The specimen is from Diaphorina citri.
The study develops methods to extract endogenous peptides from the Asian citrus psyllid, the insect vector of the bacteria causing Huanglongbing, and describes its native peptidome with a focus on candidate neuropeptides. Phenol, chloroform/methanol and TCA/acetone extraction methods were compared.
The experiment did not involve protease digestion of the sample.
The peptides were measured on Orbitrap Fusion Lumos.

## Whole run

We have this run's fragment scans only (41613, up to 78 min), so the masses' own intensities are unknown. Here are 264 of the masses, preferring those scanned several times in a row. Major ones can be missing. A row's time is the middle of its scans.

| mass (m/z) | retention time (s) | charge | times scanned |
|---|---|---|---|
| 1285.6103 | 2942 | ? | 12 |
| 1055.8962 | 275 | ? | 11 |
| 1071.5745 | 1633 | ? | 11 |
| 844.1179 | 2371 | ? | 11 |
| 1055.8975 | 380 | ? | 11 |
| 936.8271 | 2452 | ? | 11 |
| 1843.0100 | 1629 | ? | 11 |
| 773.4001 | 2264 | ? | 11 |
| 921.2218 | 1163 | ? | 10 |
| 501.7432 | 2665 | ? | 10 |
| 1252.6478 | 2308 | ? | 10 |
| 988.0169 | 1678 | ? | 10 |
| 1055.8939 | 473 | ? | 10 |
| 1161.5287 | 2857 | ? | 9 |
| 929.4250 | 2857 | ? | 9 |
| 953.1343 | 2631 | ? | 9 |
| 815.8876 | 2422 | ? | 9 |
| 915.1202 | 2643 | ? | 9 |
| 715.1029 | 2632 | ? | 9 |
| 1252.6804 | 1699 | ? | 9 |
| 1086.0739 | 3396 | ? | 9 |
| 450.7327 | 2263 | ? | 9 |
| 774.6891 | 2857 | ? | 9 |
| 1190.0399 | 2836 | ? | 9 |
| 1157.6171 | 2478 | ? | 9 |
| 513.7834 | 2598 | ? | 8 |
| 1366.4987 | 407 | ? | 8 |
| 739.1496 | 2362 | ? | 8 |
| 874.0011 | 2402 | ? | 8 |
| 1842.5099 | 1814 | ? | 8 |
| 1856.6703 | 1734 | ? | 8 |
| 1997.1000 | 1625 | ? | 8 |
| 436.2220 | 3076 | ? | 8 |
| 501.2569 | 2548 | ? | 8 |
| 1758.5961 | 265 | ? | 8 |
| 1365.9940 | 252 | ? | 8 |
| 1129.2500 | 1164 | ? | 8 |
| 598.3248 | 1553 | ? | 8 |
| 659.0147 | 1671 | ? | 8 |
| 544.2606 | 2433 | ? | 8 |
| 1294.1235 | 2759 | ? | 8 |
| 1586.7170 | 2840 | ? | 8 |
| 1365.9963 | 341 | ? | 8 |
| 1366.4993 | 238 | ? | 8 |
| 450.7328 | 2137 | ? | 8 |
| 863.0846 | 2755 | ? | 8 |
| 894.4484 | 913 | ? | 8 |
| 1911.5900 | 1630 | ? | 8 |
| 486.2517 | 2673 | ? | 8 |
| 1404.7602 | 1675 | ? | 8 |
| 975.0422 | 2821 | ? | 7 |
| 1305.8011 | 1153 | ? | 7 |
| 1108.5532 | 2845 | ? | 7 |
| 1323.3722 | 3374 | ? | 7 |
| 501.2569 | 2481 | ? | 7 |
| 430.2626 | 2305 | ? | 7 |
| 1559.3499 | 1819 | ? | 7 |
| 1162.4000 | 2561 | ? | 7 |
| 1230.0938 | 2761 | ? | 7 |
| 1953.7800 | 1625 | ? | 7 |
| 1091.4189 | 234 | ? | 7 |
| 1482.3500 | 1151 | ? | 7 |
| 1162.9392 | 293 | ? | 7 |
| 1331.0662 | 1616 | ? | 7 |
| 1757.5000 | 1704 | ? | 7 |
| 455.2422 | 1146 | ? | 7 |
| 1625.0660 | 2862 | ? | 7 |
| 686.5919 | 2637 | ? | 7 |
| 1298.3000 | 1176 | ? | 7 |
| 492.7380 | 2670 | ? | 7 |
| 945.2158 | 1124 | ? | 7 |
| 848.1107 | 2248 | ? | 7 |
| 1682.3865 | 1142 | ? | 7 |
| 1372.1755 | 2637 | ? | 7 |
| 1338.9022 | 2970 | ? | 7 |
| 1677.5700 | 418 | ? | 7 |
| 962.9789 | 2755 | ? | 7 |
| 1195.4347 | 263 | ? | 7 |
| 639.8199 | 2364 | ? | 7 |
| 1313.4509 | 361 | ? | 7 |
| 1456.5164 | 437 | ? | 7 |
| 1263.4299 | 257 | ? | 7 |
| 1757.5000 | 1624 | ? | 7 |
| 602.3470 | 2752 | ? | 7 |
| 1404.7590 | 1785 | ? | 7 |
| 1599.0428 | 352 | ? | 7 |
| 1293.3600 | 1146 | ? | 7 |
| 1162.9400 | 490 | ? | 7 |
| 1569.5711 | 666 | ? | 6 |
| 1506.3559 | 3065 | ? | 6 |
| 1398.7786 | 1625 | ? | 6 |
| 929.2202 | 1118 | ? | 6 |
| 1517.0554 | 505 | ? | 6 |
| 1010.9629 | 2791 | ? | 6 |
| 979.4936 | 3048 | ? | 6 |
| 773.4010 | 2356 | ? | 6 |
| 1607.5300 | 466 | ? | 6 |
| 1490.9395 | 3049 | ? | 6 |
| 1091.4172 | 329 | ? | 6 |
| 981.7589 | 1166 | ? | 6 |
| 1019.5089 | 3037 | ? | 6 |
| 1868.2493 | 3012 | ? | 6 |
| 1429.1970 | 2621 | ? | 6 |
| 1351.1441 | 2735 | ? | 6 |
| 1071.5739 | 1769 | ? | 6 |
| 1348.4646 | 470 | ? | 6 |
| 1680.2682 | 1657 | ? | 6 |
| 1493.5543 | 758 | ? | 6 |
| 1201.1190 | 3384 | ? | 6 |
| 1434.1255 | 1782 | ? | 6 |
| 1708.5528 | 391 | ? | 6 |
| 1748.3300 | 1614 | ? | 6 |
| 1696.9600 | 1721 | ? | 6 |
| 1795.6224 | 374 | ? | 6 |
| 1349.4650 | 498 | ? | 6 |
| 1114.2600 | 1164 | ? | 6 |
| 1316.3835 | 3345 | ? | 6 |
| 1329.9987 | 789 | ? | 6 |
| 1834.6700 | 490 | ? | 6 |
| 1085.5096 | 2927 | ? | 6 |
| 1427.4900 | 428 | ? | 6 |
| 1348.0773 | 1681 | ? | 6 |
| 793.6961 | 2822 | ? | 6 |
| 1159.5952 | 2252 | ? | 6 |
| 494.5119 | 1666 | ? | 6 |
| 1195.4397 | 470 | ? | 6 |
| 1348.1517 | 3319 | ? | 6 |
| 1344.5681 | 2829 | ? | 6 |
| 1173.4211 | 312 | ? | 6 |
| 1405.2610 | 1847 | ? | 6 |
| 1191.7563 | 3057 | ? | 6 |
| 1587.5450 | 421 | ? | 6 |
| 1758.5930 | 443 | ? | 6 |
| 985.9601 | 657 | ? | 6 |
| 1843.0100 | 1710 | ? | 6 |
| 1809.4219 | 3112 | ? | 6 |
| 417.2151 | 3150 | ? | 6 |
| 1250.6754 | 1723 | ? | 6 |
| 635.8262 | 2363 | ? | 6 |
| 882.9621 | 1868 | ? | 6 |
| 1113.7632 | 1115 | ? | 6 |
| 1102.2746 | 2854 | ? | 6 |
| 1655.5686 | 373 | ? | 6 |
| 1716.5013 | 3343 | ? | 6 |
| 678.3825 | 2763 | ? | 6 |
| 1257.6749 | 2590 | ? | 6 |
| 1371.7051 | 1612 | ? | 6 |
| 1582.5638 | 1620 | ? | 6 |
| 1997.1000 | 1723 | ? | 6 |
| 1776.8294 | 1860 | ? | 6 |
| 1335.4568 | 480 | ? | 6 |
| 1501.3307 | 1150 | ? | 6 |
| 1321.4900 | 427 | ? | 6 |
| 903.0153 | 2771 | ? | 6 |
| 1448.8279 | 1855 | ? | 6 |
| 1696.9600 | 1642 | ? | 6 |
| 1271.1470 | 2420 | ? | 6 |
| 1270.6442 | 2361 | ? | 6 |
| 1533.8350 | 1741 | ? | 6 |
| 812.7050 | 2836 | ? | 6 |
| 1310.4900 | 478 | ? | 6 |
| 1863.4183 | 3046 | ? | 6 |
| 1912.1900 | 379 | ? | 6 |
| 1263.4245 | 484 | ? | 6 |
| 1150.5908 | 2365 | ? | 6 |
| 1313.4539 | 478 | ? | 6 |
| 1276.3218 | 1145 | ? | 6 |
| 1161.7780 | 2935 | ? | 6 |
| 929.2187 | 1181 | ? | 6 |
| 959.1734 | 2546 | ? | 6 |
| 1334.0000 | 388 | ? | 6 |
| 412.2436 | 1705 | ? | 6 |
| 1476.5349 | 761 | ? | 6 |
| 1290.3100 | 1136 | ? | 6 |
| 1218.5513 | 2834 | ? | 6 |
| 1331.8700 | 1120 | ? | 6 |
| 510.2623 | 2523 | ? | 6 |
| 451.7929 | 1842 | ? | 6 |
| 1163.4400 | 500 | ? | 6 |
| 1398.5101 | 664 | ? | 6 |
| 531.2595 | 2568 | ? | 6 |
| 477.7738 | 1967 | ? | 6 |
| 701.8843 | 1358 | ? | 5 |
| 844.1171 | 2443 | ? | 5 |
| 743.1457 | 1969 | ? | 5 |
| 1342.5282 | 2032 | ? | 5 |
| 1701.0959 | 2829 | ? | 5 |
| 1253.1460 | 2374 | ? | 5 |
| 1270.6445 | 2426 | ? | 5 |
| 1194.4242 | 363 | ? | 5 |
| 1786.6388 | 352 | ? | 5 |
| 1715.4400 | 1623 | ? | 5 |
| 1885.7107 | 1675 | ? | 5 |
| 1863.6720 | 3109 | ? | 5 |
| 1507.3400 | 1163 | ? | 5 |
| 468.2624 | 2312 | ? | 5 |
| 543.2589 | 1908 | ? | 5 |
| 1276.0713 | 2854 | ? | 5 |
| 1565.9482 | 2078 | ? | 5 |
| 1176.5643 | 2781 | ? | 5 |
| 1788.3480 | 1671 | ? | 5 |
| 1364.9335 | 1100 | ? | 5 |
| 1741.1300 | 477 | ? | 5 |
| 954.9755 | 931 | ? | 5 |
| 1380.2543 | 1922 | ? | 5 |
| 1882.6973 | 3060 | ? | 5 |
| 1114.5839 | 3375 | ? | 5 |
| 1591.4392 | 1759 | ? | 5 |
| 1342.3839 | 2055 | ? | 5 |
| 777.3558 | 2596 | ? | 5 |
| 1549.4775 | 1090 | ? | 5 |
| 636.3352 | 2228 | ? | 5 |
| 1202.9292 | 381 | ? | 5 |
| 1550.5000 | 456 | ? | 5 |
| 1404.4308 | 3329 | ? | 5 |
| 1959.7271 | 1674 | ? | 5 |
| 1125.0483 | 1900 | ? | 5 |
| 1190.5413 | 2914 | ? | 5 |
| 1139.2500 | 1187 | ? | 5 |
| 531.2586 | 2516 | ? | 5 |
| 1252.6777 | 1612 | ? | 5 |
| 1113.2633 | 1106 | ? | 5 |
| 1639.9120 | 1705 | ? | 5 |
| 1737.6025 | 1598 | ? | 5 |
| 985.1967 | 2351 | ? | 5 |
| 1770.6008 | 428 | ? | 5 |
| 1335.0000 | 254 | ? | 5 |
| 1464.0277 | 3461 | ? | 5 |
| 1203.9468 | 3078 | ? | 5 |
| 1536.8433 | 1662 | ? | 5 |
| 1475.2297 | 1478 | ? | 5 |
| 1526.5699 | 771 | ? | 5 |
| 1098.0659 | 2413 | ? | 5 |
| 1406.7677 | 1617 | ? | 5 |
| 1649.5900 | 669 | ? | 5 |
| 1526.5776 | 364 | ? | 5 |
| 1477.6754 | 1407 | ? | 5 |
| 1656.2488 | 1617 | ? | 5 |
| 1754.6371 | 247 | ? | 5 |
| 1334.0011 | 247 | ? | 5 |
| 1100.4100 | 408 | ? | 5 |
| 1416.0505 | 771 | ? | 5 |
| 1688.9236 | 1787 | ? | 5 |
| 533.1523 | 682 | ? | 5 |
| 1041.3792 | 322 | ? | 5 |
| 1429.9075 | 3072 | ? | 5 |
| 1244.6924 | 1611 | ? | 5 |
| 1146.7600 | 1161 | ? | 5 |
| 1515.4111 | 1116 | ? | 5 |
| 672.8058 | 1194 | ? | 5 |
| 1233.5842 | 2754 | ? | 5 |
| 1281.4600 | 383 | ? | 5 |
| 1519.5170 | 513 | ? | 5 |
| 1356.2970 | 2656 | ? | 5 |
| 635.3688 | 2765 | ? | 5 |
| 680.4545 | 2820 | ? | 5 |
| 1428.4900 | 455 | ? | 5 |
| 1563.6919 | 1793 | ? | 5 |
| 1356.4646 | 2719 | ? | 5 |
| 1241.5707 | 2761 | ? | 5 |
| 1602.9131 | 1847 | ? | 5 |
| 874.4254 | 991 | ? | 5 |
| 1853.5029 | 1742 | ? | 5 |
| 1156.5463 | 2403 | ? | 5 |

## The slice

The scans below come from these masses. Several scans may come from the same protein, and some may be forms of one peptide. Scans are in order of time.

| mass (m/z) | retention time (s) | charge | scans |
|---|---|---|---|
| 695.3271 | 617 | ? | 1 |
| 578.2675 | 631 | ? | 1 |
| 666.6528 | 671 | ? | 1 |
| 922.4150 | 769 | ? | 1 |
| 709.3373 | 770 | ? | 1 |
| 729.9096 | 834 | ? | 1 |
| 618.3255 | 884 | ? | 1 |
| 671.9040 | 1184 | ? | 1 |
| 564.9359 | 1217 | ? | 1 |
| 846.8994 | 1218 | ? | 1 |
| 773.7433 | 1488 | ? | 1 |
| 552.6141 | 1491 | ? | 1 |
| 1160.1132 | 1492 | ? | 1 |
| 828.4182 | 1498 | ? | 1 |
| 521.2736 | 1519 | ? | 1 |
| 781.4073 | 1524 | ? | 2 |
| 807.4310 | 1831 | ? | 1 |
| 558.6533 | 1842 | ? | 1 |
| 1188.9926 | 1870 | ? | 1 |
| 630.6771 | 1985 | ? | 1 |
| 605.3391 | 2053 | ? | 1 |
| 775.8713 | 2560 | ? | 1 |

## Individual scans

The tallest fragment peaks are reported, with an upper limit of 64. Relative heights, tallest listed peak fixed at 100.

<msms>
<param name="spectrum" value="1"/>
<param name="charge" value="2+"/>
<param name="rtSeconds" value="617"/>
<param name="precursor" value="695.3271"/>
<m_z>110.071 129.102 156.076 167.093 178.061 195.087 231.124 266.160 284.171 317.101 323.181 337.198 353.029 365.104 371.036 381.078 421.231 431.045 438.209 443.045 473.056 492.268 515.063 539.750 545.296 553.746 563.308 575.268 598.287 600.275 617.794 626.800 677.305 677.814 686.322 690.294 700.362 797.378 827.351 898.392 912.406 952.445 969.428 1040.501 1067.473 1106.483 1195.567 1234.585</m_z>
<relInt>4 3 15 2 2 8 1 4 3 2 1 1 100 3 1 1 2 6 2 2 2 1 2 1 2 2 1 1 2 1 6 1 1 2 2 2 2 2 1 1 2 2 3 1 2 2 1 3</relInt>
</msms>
Top candidate: GHKDHDHAAHKH
Probability correct: 0.99
Source protein: Uncharacterized protein LOC108253232 (LOC108253232, A0A3Q0JB07)
Matched peaks:
* 110.071 = imm(H)
* 156.076 = y1
* 167.093 = a2
* 195.087 = b2
* 266.160 = y2-H2O
* 284.171 = y2
* 323.181 = b3
* 337.198 = AHK internal
* 421.231 = y3
* 438.209 = b4
* 492.268 = y4
* 553.746 = b10^2+
* 563.308 = y5
* 575.268 = b5
* 598.287 = y10^2+
* 617.794 = b11^2+
* 686.322 = parent-H2O^2+
* 690.294 = b6
* 700.362 = y6
* 797.378 = y7-H2O
* 827.351 = b7
* 898.392 = b8
* 952.445 = y8
* 969.428 = b9
* 1067.473 = y9
* 1106.483 = b10
* 1195.567 = y10
* 1234.585 = b11

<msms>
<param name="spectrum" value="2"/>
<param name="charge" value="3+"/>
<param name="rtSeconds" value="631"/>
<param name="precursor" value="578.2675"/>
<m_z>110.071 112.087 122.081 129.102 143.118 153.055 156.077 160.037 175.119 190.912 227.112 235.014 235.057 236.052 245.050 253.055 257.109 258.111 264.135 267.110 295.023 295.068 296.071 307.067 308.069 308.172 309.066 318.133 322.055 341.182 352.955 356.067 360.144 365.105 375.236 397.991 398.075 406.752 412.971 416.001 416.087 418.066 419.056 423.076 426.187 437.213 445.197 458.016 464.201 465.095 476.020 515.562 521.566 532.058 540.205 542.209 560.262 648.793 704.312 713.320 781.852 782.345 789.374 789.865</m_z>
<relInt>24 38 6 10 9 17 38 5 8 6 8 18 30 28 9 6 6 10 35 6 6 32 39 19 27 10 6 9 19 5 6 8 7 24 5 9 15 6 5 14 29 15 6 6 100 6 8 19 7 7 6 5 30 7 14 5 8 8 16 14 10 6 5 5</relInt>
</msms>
Top candidate: AVHEATGHKDHDHAAH
Probability correct: 0.90
Source protein: Uncharacterized protein LOC108253232 (LOC108253232, A0A3Q0JB07)
Matched peaks:
* 110.071 = imm(H)
* 143.118 = a2
* 156.077 = y1
* 227.112 = y2
* 308.172 = b3
* 437.213 = b4
* 521.566 = y14^3+
* 648.793 = y12^2+
* 704.312 = y13-H2O^2+
* 713.320 = y13^2+
* 781.852 = y14^2+
* 789.374 = b15^2+

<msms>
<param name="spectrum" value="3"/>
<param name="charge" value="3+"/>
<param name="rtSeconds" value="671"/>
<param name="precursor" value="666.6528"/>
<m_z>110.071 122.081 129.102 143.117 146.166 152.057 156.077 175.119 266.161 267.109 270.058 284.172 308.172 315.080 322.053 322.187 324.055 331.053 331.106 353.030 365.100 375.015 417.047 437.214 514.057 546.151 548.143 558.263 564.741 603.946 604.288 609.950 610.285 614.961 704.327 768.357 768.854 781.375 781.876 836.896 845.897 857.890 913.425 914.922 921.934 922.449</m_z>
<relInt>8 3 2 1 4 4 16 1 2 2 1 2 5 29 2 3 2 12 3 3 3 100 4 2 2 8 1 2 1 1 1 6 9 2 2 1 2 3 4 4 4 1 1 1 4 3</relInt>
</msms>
Compared with scan 2, this peptide measures about 265.16 Da heavier. Recurring here: that scan's b3, b4 and y1. Moved by the same mass, divided by the ion's charge: scan 2's b15^2+ to 921.934 (b17^2+ here), y12^2+ to 781.375 (y14^2+ here), y13^2+ to 845.897 (y15^2+ here), y14^3+ to 609.950 (y16^3+ here).
Top candidate: AVHEATGHKDHDHAAHKH
Probability correct: 0.60
Alternative assignments: something else, probability 0.40
Source protein: Uncharacterized protein LOC108253232 (LOC108253232, A0A3Q0JB07), if the peptide is right
Matched peaks:
* 110.071 = imm(H)
* 143.117 = a2
* 156.077 = y1
* 266.161 = y2-H2O
* 284.172 = y2
* 308.172 = b3
* 437.214 = b4
* 609.950 = y16^3+
* 610.285 = y16^3+ M+1
* 781.375 = y14^2+
* 781.876 = y14^2+ M+1
* 836.896 = y15-H2O^2+
* 845.897 = y15^2+
* 857.890 = b16^2+
* 913.425 = b17-NH3^2+
* 921.934 = b17^2+

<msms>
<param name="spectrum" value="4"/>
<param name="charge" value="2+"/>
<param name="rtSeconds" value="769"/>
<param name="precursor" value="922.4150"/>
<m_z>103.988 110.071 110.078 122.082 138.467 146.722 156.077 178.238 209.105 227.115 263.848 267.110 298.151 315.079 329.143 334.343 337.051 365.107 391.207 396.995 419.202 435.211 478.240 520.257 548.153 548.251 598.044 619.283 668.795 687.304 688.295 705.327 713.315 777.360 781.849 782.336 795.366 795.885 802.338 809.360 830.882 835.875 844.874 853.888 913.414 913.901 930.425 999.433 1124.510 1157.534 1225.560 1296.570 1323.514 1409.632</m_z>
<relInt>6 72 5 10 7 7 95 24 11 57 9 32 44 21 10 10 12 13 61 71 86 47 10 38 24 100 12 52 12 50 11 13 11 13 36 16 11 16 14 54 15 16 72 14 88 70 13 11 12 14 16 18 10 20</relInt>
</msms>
Compared with scan 2, this peptide measures about 111.03 Da heavier. Recurring here: that scan's y1, y2, y13^2+ and y14^2+. Moved by the same mass, divided by the ion's charge: scan 2's b3 to 419.202 (b4 here), b4 to 548.251 (b5 here), b15^2+ to 844.874 (b16^2+ here).
Top candidate: [Gln->pyro-Glu]-QAVHEATGHKDHDHAAH
Probability correct: 0.99
Source protein: Uncharacterized protein LOC108253232 (LOC108253232, A0A3Q0JB07)
Matched peaks:
* 110.071 = imm(H)
* 156.077 = y1
* 209.105 = y2-H2O
* 227.115 = y2
* 267.110 = HE internal
* 298.151 = y3
* 391.207 = a4
* 419.202 = b4
* 435.211 = y4
* 520.257 = a5
* 548.251 = b5
* 619.283 = b6
* 687.304 = y6
* 705.327 = b13^2+
* 713.315 = y13^2+
* 777.360 = b8
* 781.849 = y14^2+
* 802.338 = y7
* 809.360 = b15^2+
* 835.875 = b16-H2O^2+
* 844.874 = b16^2+
* 913.414 = parent-H2O^2+
* 913.901 = parent-NH3^2+
* 930.425 = y8
* 1124.510 = y10
* 1157.534 = b11
* 1225.560 = y11
* 1296.570 = y12
* 1409.632 = b13

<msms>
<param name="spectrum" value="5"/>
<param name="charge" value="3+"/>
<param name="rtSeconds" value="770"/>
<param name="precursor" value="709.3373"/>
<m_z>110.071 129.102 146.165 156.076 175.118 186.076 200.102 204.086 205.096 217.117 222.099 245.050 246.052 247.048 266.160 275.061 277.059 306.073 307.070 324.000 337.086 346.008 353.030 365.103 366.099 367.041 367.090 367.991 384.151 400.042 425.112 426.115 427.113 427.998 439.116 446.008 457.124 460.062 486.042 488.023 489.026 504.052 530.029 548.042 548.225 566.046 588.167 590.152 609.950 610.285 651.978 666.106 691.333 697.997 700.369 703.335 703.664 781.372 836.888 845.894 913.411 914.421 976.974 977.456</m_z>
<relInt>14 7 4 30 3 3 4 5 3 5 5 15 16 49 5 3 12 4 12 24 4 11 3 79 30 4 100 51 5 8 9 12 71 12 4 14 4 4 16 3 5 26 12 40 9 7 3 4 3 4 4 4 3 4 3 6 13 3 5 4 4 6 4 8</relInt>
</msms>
Top candidate: QAVHEATGHKDHDHAAHKH
Probability correct: 0.90
Source protein: Uncharacterized protein LOC108253232 (LOC108253232, A0A3Q0JB07)
Matched peaks:
* 110.071 = imm(H)
* 156.076 = y1
* 200.102 = b2
* 266.160 = y2-H2O
* 609.950 = y16^3+
* 610.285 = y16^3+ M+1
* 700.369 = y6
* 703.335 = parent-H2O^3+
* 703.664 = parent-NH3^3+
* 781.372 = y14^2+
* 836.888 = y15-H2O^2+
* 845.894 = y15^2+
* 914.421 = y16^2+
* 977.456 = b18-NH3^2+

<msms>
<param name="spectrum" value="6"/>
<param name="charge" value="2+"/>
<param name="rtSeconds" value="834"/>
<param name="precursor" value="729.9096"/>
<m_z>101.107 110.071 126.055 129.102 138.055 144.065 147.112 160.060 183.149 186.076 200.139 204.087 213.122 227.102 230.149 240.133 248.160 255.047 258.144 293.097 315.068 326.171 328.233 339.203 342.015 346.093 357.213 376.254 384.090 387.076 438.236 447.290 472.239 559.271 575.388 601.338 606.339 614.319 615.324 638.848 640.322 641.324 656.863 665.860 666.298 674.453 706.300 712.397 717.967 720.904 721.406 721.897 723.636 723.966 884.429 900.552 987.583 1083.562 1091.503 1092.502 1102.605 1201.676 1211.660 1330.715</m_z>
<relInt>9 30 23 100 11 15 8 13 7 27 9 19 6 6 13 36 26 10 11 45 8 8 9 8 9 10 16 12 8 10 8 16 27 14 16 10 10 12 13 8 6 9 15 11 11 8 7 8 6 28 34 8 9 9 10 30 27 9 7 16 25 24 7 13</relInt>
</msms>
Top candidate: KEVDSPEVKAKTK
Probability correct: 0.99
Source protein: Uncharacterized protein LOC108253232 (LOC108253232, A0A3Q0JB07)
Matched peaks:
* 101.107 = a1
* 129.102 = y1-H2O
* 147.112 = y1
* 200.139 = KA internal
* 227.102 = PE internal
* 230.149 = a2
* 240.133 = b2-H2O
* 248.160 = y2
* 258.144 = b2
* 326.171 = PEV internal
* 328.233 = KAK internal
* 339.203 = b3-H2O
* 357.213 = b3
* 376.254 = y3
* 447.290 = y4
* 472.239 = b4
* 559.271 = b5
* 575.388 = y5
* 601.338 = y11^2+
* 606.339 = b11^2+
* 656.863 = b12^2+
* 665.860 = y12^2+
* 674.453 = y6
* 720.904 = parent-H2O^2+
* 721.406 = parent-NH3^2+
* 884.429 = b8
* 900.552 = y8
* 987.583 = y9
* 1083.562 = b10
* 1102.605 = y10
* 1201.676 = y11
* 1211.660 = b11
* 1330.715 = y12

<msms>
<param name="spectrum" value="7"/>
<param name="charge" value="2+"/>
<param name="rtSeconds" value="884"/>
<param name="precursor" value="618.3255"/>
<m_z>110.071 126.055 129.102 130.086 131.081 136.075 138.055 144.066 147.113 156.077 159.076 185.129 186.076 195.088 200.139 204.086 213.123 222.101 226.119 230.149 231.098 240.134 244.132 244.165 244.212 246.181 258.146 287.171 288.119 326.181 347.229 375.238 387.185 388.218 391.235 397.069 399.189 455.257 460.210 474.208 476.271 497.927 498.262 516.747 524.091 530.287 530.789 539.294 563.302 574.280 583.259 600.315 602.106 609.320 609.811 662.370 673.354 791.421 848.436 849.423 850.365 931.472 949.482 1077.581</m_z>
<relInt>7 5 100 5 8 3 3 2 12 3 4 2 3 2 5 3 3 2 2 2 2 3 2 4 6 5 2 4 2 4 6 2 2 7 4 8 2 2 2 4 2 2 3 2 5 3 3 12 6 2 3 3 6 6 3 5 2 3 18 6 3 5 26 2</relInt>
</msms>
Top candidate: SAKTGEVSETVK
Probability correct: 0.99
Source protein: Uncharacterized protein LOC108253232 (LOC108253232, A0A3Q0JB07)
Matched peaks:
* 129.102 = y1-H2O
* 130.086 = y1-NH3
* 131.081 = a2
* 147.113 = y1
* 159.076 = b2
* 246.181 = y2
* 287.171 = b3
* 288.119 = TGE internal
* 347.229 = y3
* 387.185 = TGEV internal
* 388.218 = b4
* 476.271 = y4
* 530.287 = y10-H2O^2+
* 530.789 = y10-H2O^2+ M+1
* 539.294 = y10^2+
* 563.302 = y5
* 574.280 = b6
* 609.320 = parent-H2O^2+
* 609.811 = parent-NH3^2+
* 662.370 = y6
* 673.354 = b7
* 791.421 = y7
* 848.436 = y8
* 931.472 = y9-H2O
* 949.482 = y9
* 1077.581 = y10

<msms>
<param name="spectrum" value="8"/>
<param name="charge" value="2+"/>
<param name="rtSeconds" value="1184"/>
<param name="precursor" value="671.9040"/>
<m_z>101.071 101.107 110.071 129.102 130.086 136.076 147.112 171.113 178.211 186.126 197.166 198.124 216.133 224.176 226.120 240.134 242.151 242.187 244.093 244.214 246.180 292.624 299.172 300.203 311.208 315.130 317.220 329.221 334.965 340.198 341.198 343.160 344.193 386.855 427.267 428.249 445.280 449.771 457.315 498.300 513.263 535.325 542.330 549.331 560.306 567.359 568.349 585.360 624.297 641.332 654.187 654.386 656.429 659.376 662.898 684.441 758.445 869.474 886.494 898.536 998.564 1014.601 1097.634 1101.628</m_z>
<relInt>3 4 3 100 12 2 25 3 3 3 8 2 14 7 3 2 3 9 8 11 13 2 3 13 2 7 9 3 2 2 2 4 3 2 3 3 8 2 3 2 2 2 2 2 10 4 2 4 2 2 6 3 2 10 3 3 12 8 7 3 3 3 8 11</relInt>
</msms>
Top candidate: KLSKQVVDQAVK
Probability correct: 0.99
Source protein: Uncharacterized protein LOC108253232 (LOC108253232, A0A3Q0JB07)
Matched peaks:
* 101.071 = imm(Q)
* 101.107 = a1
* 129.102 = y1-H2O
* 130.086 = y1-NH3
* 147.112 = y1
* 171.113 = AV internal
* 224.176 = b2-H2O
* 242.187 = b2
* 244.093 = DQ internal
* 246.180 = y2
* 299.172 = QAV internal
* 311.208 = b3-H2O
* 315.130 = DQA internal
* 317.220 = y3
* 329.221 = b3
* 343.160 = VDQ internal
* 344.193 = SKQ internal
* 427.267 = y4-H2O
* 428.249 = y4-NH3
* 445.280 = y4
* 449.771 = b8^2+
* 457.315 = b4
* 560.306 = y5
* 567.359 = b5-H2O
* 568.349 = b5-NH3
* 659.376 = y6
* 662.898 = parent-H2O^2+
* 684.441 = b6
* 758.445 = y7
* 869.474 = y8-NH3
* 886.494 = y8
* 898.536 = b8
* 1014.601 = y9
* 1097.634 = b10
* 1101.628 = y10

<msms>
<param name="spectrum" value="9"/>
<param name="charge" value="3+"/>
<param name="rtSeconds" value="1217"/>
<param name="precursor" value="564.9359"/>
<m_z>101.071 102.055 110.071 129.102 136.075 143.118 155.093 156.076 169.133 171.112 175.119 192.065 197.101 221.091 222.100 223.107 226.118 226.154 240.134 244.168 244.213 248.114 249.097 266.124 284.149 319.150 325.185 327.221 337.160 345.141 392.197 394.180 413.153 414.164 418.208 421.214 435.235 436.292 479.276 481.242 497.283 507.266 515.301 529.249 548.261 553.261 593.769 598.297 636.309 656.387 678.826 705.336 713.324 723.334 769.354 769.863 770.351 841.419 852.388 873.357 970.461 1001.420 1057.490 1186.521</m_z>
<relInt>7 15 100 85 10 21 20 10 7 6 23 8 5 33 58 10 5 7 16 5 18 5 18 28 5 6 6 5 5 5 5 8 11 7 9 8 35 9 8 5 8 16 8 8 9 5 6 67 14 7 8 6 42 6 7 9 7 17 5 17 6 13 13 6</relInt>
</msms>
Top candidate: HQAGLESEKDYPYR
Probability correct: 0.99
Source protein: Cathepsin L1-like (LOC103521261, A0A1S3DMP2)
Matched peaks:
* 101.071 = imm(Q)
* 102.055 = imm(E)
* 110.071 = imm(H)
* 136.075 = imm(Y)
* 143.118 = GL-CO internal
* 171.112 = GL internal
* 175.119 = y1
* 248.114 = b2-H2O
* 249.097 = b2-NH3
* 266.124 = b2
* 319.150 = b3-H2O
* 337.160 = b3
* 394.180 = b4
* 418.208 = y3-NH3
* 421.214 = y6^2+
* 435.235 = y3
* 507.266 = b5
* 529.249 = y8^2+
* 548.261 = b10^2+
* 593.769 = y9^2+
* 598.297 = y4
* 636.309 = b6
* 678.826 = y11^2+
* 705.336 = b7-H2O
* 713.324 = y5
* 723.334 = b7
* 769.354 = y13-H2O^2+
* 769.863 = y13-NH3^2+
* 841.419 = y6
* 852.388 = b8
* 970.461 = y7
* 1057.490 = y8
* 1186.521 = y9

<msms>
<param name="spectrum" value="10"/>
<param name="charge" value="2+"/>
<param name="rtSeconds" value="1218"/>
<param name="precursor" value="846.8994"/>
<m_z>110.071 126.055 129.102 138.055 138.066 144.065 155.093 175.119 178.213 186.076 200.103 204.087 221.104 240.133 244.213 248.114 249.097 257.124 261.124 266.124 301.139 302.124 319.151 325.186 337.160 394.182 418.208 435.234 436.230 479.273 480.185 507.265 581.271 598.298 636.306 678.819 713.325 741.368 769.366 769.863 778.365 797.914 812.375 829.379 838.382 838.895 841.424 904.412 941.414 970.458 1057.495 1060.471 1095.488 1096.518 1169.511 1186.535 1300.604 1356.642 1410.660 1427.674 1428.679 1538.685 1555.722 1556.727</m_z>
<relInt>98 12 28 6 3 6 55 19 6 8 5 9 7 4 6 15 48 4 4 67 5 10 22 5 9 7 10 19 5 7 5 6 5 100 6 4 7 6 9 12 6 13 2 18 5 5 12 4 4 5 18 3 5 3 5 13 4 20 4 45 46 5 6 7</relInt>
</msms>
The same neutral mass as scan 9, in a different charge state and at about the same time. Recurring here: that scan's y3, y4, y5, y6, y7, y8, y9 and y11^2+.
Top candidate: HQAGLESEKDYPYR
Probability correct: 0.99
Source protein: Cathepsin L1-like (LOC103521261, A0A1S3DMP2)
Matched peaks:
* 110.071 = imm(H)
* 175.119 = y1
* 200.103 = QA internal
* 248.114 = b2-H2O
* 249.097 = b2-NH3
* 257.124 = QAG internal
* 261.124 = YP internal
* 266.124 = b2
* 319.151 = b3-H2O
* 337.160 = b3
* 394.182 = b4
* 418.208 = y3-NH3
* 435.234 = y3
* 479.273 = a5
* 507.265 = b5
* 581.271 = y4-NH3
* 598.298 = y4
* 636.306 = b6
* 678.819 = y11^2+
* 713.325 = y5
* 769.366 = y13-H2O^2+
* 769.863 = y13-NH3^2+
* 778.365 = y13^2+
* 838.382 = parent-NH3^2+
* 841.424 = y6
* 970.458 = y7
* 1057.495 = y8
* 1095.488 = b10
* 1169.511 = y9-NH3
* 1186.535 = y9
* 1356.642 = y11
* 1410.660 = y12-NH3
* 1427.674 = y12
* 1428.679 = y12 M+1
* 1538.685 = y13-NH3
* 1555.722 = y13
* 1556.727 = y13 M+1

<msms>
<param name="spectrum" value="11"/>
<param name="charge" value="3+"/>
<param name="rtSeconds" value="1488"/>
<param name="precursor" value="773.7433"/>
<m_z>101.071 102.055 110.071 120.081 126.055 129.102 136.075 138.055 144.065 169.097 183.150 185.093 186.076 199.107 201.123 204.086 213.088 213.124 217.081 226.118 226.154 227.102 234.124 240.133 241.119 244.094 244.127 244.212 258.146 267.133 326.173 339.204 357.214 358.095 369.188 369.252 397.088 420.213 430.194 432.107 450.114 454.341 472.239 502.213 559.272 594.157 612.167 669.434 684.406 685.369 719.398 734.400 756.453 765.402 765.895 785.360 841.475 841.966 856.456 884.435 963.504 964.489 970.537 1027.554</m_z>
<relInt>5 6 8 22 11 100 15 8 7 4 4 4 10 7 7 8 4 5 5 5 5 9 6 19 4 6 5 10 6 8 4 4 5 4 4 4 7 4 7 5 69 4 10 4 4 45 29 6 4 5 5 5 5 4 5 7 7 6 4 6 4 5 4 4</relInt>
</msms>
Relative to scan 6, this peptide measures about 860.40 Da heavier. The peaks in common include that scan's b2, b3, b4, b5 and b8.
Top candidate: KEVDSPEVKAKTKQIQENFT
Probability correct: 0.90
Source protein: Uncharacterized protein LOC108253232 (LOC108253232, A0A3Q0JB07)
Matched peaks:
* 101.071 = imm(Q)
* 102.055 = y1-H2O
* 120.081 = imm(F)
* 240.133 = b2-H2O
* 241.119 = b2-NH3
* 258.146 = b2
* 267.133 = y2
* 339.204 = b3-H2O
* 357.214 = b3
* 472.239 = b4
* 559.272 = b5
* 785.360 = b7
* 841.475 = b15^2+
* 884.435 = b8

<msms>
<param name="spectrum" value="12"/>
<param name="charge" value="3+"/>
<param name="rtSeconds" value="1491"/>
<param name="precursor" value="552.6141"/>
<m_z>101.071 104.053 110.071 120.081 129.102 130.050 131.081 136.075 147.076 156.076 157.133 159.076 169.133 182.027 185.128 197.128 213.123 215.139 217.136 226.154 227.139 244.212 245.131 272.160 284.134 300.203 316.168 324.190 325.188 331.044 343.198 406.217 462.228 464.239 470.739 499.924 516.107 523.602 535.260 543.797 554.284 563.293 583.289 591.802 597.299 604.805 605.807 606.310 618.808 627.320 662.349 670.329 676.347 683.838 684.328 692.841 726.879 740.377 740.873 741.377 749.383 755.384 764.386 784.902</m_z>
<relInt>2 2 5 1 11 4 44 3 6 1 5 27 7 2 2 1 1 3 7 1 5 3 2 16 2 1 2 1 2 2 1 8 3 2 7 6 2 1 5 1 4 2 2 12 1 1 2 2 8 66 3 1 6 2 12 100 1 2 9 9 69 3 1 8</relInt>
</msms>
Top candidate: SALMALEERRQSHQ
Probability correct: 0.99
Source protein: Isotocin-neurophysin IT 1-like isoform X2 (LOC113466248, A0A3Q0ISF1)
Matched peaks:
* 101.071 = imm(Q)
* 104.053 = imm(M)
* 110.071 = imm(H)
* 130.050 = y1-NH3
* 131.081 = a2
* 147.076 = y1
* 157.133 = AL-CO internal
* 159.076 = b2
* 185.128 = AL internal
* 217.136 = LM-CO internal
* 245.131 = LM internal
* 272.160 = b3
* 284.134 = y2
* 316.168 = ALM internal
* 406.217 = y6^2+
* 462.228 = y7-NH3^2+
* 470.739 = y7^2+
* 499.924 = y12^3+
* 523.602 = y13^3+
* 535.260 = y8^2+
* 583.289 = y9-NH3^2+
* 591.802 = y9^2+
* 618.808 = y10-NH3^2+
* 627.320 = y10^2+
* 683.838 = y11-H2O^2+
* 684.328 = y11-NH3^2+
* 692.841 = y11^2+
* 740.377 = y12-H2O^2+
* 740.873 = y12-NH3^2+
* 741.377 = y12-NH3^2+ M+1
* 749.383 = y12^2+
* 755.384 = b13^2+
* 784.902 = y13^2+

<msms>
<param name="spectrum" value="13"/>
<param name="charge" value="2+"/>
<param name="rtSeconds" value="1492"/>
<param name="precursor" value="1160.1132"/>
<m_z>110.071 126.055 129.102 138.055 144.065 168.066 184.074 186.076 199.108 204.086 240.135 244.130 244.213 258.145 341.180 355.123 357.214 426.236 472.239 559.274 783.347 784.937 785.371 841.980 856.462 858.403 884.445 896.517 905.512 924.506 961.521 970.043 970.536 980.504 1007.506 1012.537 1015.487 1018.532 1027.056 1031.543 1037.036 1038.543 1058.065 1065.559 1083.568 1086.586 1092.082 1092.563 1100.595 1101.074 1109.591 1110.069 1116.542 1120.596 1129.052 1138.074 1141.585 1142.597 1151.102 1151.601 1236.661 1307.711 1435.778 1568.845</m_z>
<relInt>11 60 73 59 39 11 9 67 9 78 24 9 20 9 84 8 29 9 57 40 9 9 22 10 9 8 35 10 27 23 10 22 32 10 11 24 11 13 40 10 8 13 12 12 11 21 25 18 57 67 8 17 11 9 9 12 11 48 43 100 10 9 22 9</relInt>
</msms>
Same neutral mass as scan 11, at another charge and at about the same time. The peaks in common include scan 11's b2, b3, b4, b5, b7 and b8.
Top candidate: KEVDSPEVKAKTKQIQENFT
Probability correct: 0.99
Source protein: Uncharacterized protein LOC108253232 (LOC108253232, A0A3Q0JB07)
Matched peaks:
* 240.135 = b2-H2O
* 258.145 = b2
* 357.214 = b3
* 472.239 = b4
* 559.274 = b5
* 784.937 = b14^2+
* 785.371 = b7
* 884.445 = b8
* 896.517 = b16-H2O^2+
* 905.512 = b16^2+
* 924.506 = y16^2+
* 961.521 = b17-NH3^2+
* 970.043 = b17^2+
* 970.536 = b17^2+ M+1
* 1007.506 = y8
* 1012.537 = b9
* 1018.532 = b18-NH3^2+
* 1027.056 = b18^2+
* 1031.543 = y18^2+
* 1065.559 = b10-H2O
* 1083.568 = b10
* 1092.082 = b19-NH3^2+
* 1100.595 = b19^2+
* 1151.102 = parent-H2O^2+
* 1151.601 = parent-NH3^2+
* 1236.661 = y10
* 1307.711 = y11
* 1435.778 = y12
* 1568.845 = b14

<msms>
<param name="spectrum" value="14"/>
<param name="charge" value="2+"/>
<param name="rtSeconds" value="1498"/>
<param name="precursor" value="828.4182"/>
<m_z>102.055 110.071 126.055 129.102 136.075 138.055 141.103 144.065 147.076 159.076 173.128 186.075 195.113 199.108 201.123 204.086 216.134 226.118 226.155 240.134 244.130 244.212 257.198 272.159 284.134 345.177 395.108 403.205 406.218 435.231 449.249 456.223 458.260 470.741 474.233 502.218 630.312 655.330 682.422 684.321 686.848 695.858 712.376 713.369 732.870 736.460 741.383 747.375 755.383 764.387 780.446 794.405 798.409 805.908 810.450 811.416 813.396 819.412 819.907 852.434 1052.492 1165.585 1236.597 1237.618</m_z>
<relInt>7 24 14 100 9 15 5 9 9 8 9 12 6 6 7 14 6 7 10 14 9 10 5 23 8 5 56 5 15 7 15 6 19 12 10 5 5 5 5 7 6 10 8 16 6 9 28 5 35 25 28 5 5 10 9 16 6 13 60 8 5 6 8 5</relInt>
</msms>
The same neutral mass as scan 12, at another charge and at about the same time. The peaks in common include that scan's b2, b3, b13^2+, y1, y2 and y7^2+.
Top candidate: SALMALEERRQSHQ
Probability correct: 0.99
Source protein: Isotocin-neurophysin IT 1-like isoform X2 (LOC113466248, A0A3Q0ISF1)
Matched peaks:
* 102.055 = imm(E)
* 110.071 = imm(H)
* 147.076 = y1
* 159.076 = b2
* 272.159 = b3
* 284.134 = y2
* 403.205 = b4
* 456.223 = b5-H2O
* 470.741 = y7^2+
* 474.233 = b5
* 655.330 = y5
* 684.321 = y11-NH3^2+
* 686.848 = b12^2+
* 755.383 = b13^2+
* 794.405 = y6-NH3
* 811.416 = y6
* 819.412 = parent-H2O^2+
* 819.907 = parent-NH3^2+
* 1052.492 = y8-NH3
* 1165.585 = y9-NH3
* 1236.597 = y10-NH3

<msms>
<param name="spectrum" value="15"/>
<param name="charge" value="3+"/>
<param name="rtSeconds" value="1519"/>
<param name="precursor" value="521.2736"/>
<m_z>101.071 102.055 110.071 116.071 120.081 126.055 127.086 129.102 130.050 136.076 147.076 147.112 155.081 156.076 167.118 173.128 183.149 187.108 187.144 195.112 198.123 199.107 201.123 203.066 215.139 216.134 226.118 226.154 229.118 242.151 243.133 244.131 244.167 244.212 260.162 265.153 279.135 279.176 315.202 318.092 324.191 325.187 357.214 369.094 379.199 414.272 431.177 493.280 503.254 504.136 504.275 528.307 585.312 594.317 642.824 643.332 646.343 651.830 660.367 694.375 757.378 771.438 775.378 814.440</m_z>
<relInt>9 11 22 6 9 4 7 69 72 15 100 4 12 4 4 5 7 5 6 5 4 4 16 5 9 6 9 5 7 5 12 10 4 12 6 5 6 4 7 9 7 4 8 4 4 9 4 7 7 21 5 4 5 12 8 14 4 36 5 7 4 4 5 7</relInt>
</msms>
Top candidate: KSVVNDKTLSDDLQ
Probability correct: 0.99
Source protein: Uncharacterized protein LOC108253232 (LOC108253232, A0A3Q0JB07)
Matched peaks:
* 101.071 = imm(Q)
* 130.050 = y1-NH3
* 147.076 = y1
* 173.128 = LS-CO internal
* 187.108 = SV internal
* 187.144 = TL-CO internal
* 198.123 = b2-H2O
* 199.107 = b2-NH3
* 201.123 = LS internal
* 203.066 = SD internal
* 215.139 = TL internal
* 216.134 = b2
* 229.118 = DL internal
* 242.151 = y2-H2O
* 243.133 = y2-NH3
* 244.131 = DK internal
* 260.162 = y2
* 315.202 = b3
* 318.092 = SDD internal
* 414.272 = b4
* 431.177 = LSDD internal
* 493.280 = b9^2+
* 528.307 = b5
* 585.312 = b11-H2O^2+
* 594.317 = b11^2+
* 642.824 = b12-H2O^2+
* 643.332 = b6
* 651.830 = b12^2+
* 771.438 = b7

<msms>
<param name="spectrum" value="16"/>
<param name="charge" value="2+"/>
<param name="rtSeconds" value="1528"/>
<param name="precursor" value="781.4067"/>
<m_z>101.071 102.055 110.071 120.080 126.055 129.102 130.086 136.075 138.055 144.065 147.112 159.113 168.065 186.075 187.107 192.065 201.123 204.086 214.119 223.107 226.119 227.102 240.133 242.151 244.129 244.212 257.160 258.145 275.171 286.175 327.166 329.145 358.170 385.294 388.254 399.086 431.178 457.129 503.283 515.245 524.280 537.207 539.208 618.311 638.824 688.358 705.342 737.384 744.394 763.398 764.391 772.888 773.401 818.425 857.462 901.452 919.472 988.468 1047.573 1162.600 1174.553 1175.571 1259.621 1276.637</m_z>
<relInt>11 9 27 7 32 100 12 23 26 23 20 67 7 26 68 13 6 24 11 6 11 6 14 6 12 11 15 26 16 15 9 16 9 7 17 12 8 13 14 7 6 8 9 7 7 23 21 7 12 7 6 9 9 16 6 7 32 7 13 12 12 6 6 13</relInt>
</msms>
Top candidate: SVVNDKTLSDDLQK
Probability correct: 0.99
Source protein: Uncharacterized protein LOC108253232 (LOC108253232, A0A3Q0JB07)
Matched peaks:
* 101.071 = imm(Q)
* 129.102 = y1-H2O
* 130.086 = y1-NH3
* 147.112 = y1
* 159.113 = a2
* 187.107 = b2
* 201.123 = LS internal
* 214.119 = VN internal
* 242.151 = LQ internal
* 244.129 = DK internal
* 257.160 = y2-H2O
* 258.145 = y2-NH3
* 275.171 = y2
* 286.175 = b3
* 329.145 = VND internal
* 358.170 = NDK internal
* 388.254 = y3
* 431.178 = LSDD internal
* 503.283 = y4
* 515.245 = b5
* 524.280 = y9^2+
* 618.311 = y5
* 638.824 = y11^2+
* 688.358 = y12^2+
* 705.342 = y6
* 744.394 = b7
* 772.888 = parent-NH3^2+
* 818.425 = y7
* 857.462 = b8
* 901.452 = y8-H2O
* 919.472 = y8
* 1047.573 = y9
* 1162.600 = y10
* 1174.553 = b11
* 1259.621 = y11-NH3
* 1276.637 = y11

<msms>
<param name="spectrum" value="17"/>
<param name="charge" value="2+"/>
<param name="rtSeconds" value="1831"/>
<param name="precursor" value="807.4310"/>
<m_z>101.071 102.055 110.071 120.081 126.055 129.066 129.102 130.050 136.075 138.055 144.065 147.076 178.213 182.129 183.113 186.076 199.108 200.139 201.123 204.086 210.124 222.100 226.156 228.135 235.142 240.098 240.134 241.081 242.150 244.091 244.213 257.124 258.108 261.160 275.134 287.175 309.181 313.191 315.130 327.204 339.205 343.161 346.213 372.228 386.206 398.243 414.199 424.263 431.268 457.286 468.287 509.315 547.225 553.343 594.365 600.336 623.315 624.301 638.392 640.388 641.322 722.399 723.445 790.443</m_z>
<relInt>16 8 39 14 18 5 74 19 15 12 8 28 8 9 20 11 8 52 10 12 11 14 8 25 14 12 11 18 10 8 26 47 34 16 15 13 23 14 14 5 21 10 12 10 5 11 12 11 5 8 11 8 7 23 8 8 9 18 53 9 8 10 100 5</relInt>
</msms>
Top candidate: QVVDQAVKAADTLQQ
Probability correct: 0.90
Source protein: Uncharacterized protein LOC108253232 (LOC108253232, A0A3Q0JB07)
Matched peaks:
* 101.071 = a1
* 129.066 = y1-H2O
* 130.050 = y1-NH3
* 147.076 = y1
* 200.139 = a2
* 210.124 = b2-H2O
* 228.135 = b2
* 257.124 = y2-H2O
* 258.108 = y2-NH3
* 275.134 = y2
* 315.130 = DQA internal
* 327.204 = b3
* 343.161 = VDQ internal
* 386.206 = KAAD internal
* 414.199 = VDQA internal
* 623.315 = b6-H2O
* 624.301 = b6-NH3
* 641.322 = b6

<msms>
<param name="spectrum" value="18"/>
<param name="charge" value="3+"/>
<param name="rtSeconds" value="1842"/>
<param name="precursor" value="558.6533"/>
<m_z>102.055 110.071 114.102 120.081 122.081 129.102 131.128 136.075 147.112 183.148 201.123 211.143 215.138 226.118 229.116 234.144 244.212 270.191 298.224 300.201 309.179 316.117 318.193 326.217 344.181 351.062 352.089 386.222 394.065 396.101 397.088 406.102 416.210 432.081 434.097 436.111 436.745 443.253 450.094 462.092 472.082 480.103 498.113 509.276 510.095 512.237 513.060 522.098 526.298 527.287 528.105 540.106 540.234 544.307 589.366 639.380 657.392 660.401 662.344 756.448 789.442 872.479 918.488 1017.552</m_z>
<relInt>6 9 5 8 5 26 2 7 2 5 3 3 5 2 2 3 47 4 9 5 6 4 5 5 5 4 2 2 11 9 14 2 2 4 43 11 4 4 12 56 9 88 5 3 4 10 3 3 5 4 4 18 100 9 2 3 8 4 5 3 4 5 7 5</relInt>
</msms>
Top candidate: KSLNTIVEEANKLSK
Probability correct: 0.90
Source protein: Uncharacterized protein LOC108253232 (LOC108253232, A0A3Q0JB07)
Matched peaks:
* 102.055 = imm(E)
* 129.102 = y1-H2O
* 147.112 = y1
* 234.144 = y2
* 386.222 = y7-H2O^2+
* 443.253 = b4
* 509.276 = y9^2+
* 526.298 = b5-H2O
* 527.287 = b5-NH3
* 544.307 = b5
* 589.366 = y5
* 639.380 = b6-H2O
* 657.392 = b6
* 660.401 = y6
* 756.448 = b7
* 789.442 = y7
* 918.488 = y8
* 1017.552 = y9

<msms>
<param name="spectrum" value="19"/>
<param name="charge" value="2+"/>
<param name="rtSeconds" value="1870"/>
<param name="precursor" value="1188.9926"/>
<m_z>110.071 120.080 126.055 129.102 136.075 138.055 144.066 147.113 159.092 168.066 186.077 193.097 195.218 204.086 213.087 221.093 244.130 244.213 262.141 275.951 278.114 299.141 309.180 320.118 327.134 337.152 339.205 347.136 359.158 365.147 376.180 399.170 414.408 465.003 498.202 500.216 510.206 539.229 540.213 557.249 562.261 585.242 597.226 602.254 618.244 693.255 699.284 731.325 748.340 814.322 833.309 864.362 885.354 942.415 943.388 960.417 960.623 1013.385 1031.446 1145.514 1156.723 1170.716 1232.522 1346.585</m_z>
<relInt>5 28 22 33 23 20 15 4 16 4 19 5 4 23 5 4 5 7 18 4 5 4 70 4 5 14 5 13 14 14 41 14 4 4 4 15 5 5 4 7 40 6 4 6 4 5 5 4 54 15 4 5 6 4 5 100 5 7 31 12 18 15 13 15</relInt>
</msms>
Top candidate: YGGSYGGSSSQNSNAPDWWNDK
Probability correct: 0.99
Source protein: RNA helicase (LOC103510136, A0A3Q0IUZ6)
Matched peaks:
* 129.102 = y1-H2O
* 136.075 = imm(Y)
* 147.113 = y1
* 159.092 = imm(W)
* 193.097 = a2
* 213.087 = PD internal
* 221.093 = b2
* 244.130 = y2-H2O
* 262.141 = y2
* 278.114 = b3
* 337.152 = a4
* 347.136 = b4-H2O
* 359.158 = y3-NH3
* 365.147 = b4
* 376.180 = y3
* 399.170 = PDW internal
* 510.206 = b5-H2O
* 562.261 = y4
* 585.242 = b6
* 699.284 = PDWWN internal
* 731.325 = y5-NH3
* 748.340 = y5
* 885.354 = b10-H2O
* 942.415 = y7-H2O
* 943.388 = y7-NH3
* 960.417 = y7
* 1013.385 = b11-H2O
* 1031.446 = y8
* 1145.514 = y9
* 1232.522 = y10
* 1346.585 = y11

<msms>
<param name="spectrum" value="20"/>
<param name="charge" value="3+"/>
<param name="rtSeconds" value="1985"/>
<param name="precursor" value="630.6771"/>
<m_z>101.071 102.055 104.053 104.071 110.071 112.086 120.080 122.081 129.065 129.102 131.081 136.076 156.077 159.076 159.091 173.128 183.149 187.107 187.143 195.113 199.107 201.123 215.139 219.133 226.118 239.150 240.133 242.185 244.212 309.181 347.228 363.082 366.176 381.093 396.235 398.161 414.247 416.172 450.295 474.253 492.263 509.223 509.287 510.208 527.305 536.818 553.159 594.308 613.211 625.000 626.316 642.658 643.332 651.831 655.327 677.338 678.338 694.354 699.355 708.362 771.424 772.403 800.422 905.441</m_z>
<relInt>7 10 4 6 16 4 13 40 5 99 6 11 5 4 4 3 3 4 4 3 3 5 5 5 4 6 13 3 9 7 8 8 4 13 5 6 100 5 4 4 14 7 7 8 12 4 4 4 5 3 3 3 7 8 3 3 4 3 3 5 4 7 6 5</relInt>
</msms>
Compared with scan 15, this peptide measures about 328.21 Da heavier. The peaks in common include that scan's b6, b7, b11^2+ and b12^2+.
Top candidate: KSVVNDKTLSDDLQKLS
Probability correct: 0.90
Source protein: Uncharacterized protein LOC108253232 (LOC108253232, A0A3Q0JB07)
Matched peaks:
* 101.071 = imm(Q)
* 199.107 = b2-NH3
* 201.123 = y2-H2O
* 219.133 = y2
* 347.228 = y3
* 594.308 = b11^2+
* 625.000 = parent-NH3^3+
* 626.316 = b6-NH3
* 643.332 = b6
* 651.831 = b12^2+
* 699.355 = b13-H2O^2+
* 708.362 = b13^2+
* 771.424 = b7
* 772.403 = b14^2+
* 800.422 = y7-H2O
* 905.441 = y8

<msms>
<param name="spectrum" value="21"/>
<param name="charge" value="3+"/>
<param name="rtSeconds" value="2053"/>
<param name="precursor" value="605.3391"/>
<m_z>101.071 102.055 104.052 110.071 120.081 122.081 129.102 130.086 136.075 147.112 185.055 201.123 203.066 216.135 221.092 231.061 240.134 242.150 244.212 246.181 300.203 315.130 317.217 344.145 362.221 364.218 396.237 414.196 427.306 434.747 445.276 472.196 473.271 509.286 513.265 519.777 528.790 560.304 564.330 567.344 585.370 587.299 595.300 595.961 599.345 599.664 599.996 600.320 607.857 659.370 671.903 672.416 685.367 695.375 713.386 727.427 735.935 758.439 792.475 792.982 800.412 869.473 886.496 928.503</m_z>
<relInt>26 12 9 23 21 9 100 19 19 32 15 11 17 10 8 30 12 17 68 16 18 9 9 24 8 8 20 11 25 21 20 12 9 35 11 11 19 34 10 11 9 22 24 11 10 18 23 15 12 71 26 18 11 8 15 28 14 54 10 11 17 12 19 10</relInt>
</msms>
Relative to scan 8, the neutral mass is about 471.20 Da heavier. Recurring here: scan 8's y1, y2, y3, y4, y5, y6, y7 and y8. Shifted by that mass, divided by the ion's charge: that scan's b2 to 713.386 (b6 here), b3 to 800.412 (b7 here), b4 to 928.503 (b8 here), b8^2+ to 685.367 (b12^2+ here).
Top candidate: DDLQKLSKQVVDQAVK
Probability correct: 0.99
Source protein: Uncharacterized protein LOC108253232 (LOC108253232, A0A3Q0JB07)
Matched peaks:
* 101.071 = imm(Q)
* 129.102 = y1-H2O
* 130.086 = y1-NH3
* 147.112 = y1
* 201.123 = LS internal
* 203.066 = a2
* 216.135 = SK internal
* 231.061 = b2
* 242.150 = LQ internal
* 246.181 = y2
* 315.130 = DQA internal
* 317.217 = y3
* 344.145 = b3
* 414.196 = VDQA internal
* 434.747 = y8-H2O^2+
* 445.276 = y4
* 519.777 = b9-H2O^2+
* 528.790 = b9^2+
* 560.304 = y5
* 599.664 = parent-NH3^3+
* 599.996 = parent-NH3^3+ M+1
* 607.857 = y11^2+
* 659.370 = y6
* 671.903 = y12^2+
* 685.367 = b12^2+
* 695.375 = b6-H2O
* 713.386 = b6
* 727.427 = y13-NH3^2+
* 735.935 = y13^2+
* 758.439 = y7
* 792.475 = y14^2+
* 792.982 = y14^2+ M+1
* 800.412 = b7
* 869.473 = y8-NH3
* 886.496 = y8
* 928.503 = b8

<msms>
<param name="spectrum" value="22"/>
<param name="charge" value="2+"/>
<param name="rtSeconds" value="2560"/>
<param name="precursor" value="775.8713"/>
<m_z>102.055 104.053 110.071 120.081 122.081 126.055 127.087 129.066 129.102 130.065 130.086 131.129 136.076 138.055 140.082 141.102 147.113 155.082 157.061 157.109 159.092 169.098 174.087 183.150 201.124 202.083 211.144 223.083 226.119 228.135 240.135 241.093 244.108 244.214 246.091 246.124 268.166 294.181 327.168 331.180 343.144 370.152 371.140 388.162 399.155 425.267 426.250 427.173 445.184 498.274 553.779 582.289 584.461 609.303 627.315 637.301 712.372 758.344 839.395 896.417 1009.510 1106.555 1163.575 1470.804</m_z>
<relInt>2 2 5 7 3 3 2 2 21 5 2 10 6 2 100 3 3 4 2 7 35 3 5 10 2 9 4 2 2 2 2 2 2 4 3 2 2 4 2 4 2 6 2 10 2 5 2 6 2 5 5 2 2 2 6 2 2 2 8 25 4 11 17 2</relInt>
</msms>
Top candidate: NSWGPIGPDEGFFK
Probability correct: 0.99
Source protein: Cathepsin L1-like (LOC103521261, A0A1S3DMP2)
Matched peaks:
* 102.055 = imm(E)
* 120.081 = imm(F)
* 127.087 = GP-CO internal
* 129.102 = y1-H2O
* 130.086 = y1-NH3
* 147.113 = y1
* 155.082 = GP internal
* 159.092 = imm(W)
* 174.087 = a2
* 183.150 = PI-CO internal
* 202.083 = b2
* 211.144 = PI internal
* 244.108 = WG internal
* 268.166 = GPI internal
* 294.181 = y2
* 370.152 = b3-H2O
* 388.162 = b3
* 399.155 = GPDE internal
* 427.173 = b4-H2O
* 445.184 = b4
* 498.274 = y4
* 553.779 = y10^2+
* 582.289 = y11^2+
* 609.303 = y5-H2O
* 627.315 = y5
* 839.395 = y7
* 896.417 = y8
* 1009.510 = y9
* 1106.555 = y10
* 1163.575 = y11

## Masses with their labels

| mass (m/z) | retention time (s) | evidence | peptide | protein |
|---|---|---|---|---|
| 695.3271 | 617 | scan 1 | GHKDHDHAAHKH | Uncharacterized protein LOC108253232 (A0A3Q0JB07) |
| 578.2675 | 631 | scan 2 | AVHEATGHKDHDHAAH | Uncharacterized protein LOC108253232 (A0A3Q0JB07) |
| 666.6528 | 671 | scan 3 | AVHEATGHKDHDHAAHKH (uncertain) | Uncharacterized protein LOC108253232 (A0A3Q0JB07), if the peptide is right |
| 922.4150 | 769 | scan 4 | [Gln->pyro-Glu]-QAVHEATGHKDHDHAAH | Uncharacterized protein LOC108253232 (A0A3Q0JB07) |
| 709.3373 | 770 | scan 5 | QAVHEATGHKDHDHAAHKH | Uncharacterized protein LOC108253232 (A0A3Q0JB07) |
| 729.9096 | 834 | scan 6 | KEVDSPEVKAKTK | Uncharacterized protein LOC108253232 (A0A3Q0JB07) |
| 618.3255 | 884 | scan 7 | SAKTGEVSETVK | Uncharacterized protein LOC108253232 (A0A3Q0JB07) |
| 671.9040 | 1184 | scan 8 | KLSKQVVDQAVK | Uncharacterized protein LOC108253232 (A0A3Q0JB07) |
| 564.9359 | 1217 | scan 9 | HQAGLESEKDYPYR | Cathepsin L1-like (A0A1S3DMP2) |
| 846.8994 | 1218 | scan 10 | HQAGLESEKDYPYR | Cathepsin L1-like (A0A1S3DMP2) |
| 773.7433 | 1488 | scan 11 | KEVDSPEVKAKTKQIQENFT | Uncharacterized protein LOC108253232 (A0A3Q0JB07) |
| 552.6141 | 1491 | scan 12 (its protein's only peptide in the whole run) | SALMALEERRQSHQ | Isotocin-neurophysin IT 1-like isoform X2 (A0A3Q0ISF1) (rests on one peptide) |
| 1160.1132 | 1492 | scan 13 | KEVDSPEVKAKTKQIQENFT | Uncharacterized protein LOC108253232 (A0A3Q0JB07) |
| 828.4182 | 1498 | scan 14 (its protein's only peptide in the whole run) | SALMALEERRQSHQ | Isotocin-neurophysin IT 1-like isoform X2 (A0A3Q0ISF1) (rests on one peptide) |
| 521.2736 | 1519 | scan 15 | KSVVNDKTLSDDLQ | Uncharacterized protein LOC108253232 (A0A3Q0JB07) |
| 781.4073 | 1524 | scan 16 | SVVNDKTLSDDLQK | Uncharacterized protein LOC108253232 (A0A3Q0JB07) |
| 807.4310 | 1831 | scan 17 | QVVDQAVKAADTLQQ | Uncharacterized protein LOC108253232 (A0A3Q0JB07) |
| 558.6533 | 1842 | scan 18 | KSLNTIVEEANKLSK | Uncharacterized protein LOC108253232 (A0A3Q0JB07) |
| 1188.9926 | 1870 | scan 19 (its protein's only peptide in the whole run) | YGGSYGGSSSQNSNAPDWWNDK | RNA helicase (A0A3Q0IUZ6) (rests on one peptide) |
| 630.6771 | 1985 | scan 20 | KSVVNDKTLSDDLQKLS | Uncharacterized protein LOC108253232 (A0A3Q0JB07) |
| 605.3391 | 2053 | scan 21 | DDLQKLSKQVVDQAVK | Uncharacterized protein LOC108253232 (A0A3Q0JB07) |
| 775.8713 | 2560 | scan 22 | NSWGPIGPDEGFFK | Cathepsin L1-like (A0A1S3DMP2) |

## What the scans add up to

- Scans 1, 2, 4, 5, 6, 7, 8, 11, 13, 15, 16, 17, 18, 20 and 21: 14 peptides of Uncharacterized protein LOC108253232 (LOC108253232, A0A3Q0JB07). These scans cover residues 95-106 and 121-205 of its 205 residues. Scan 3 may belong here too.
- Scans 9, 10 and 22: 2 peptides of Cathepsin L1-like (LOC103521261, A0A1S3DMP2). These scans cover residues 228-241 and 335-348 of its 370 residues.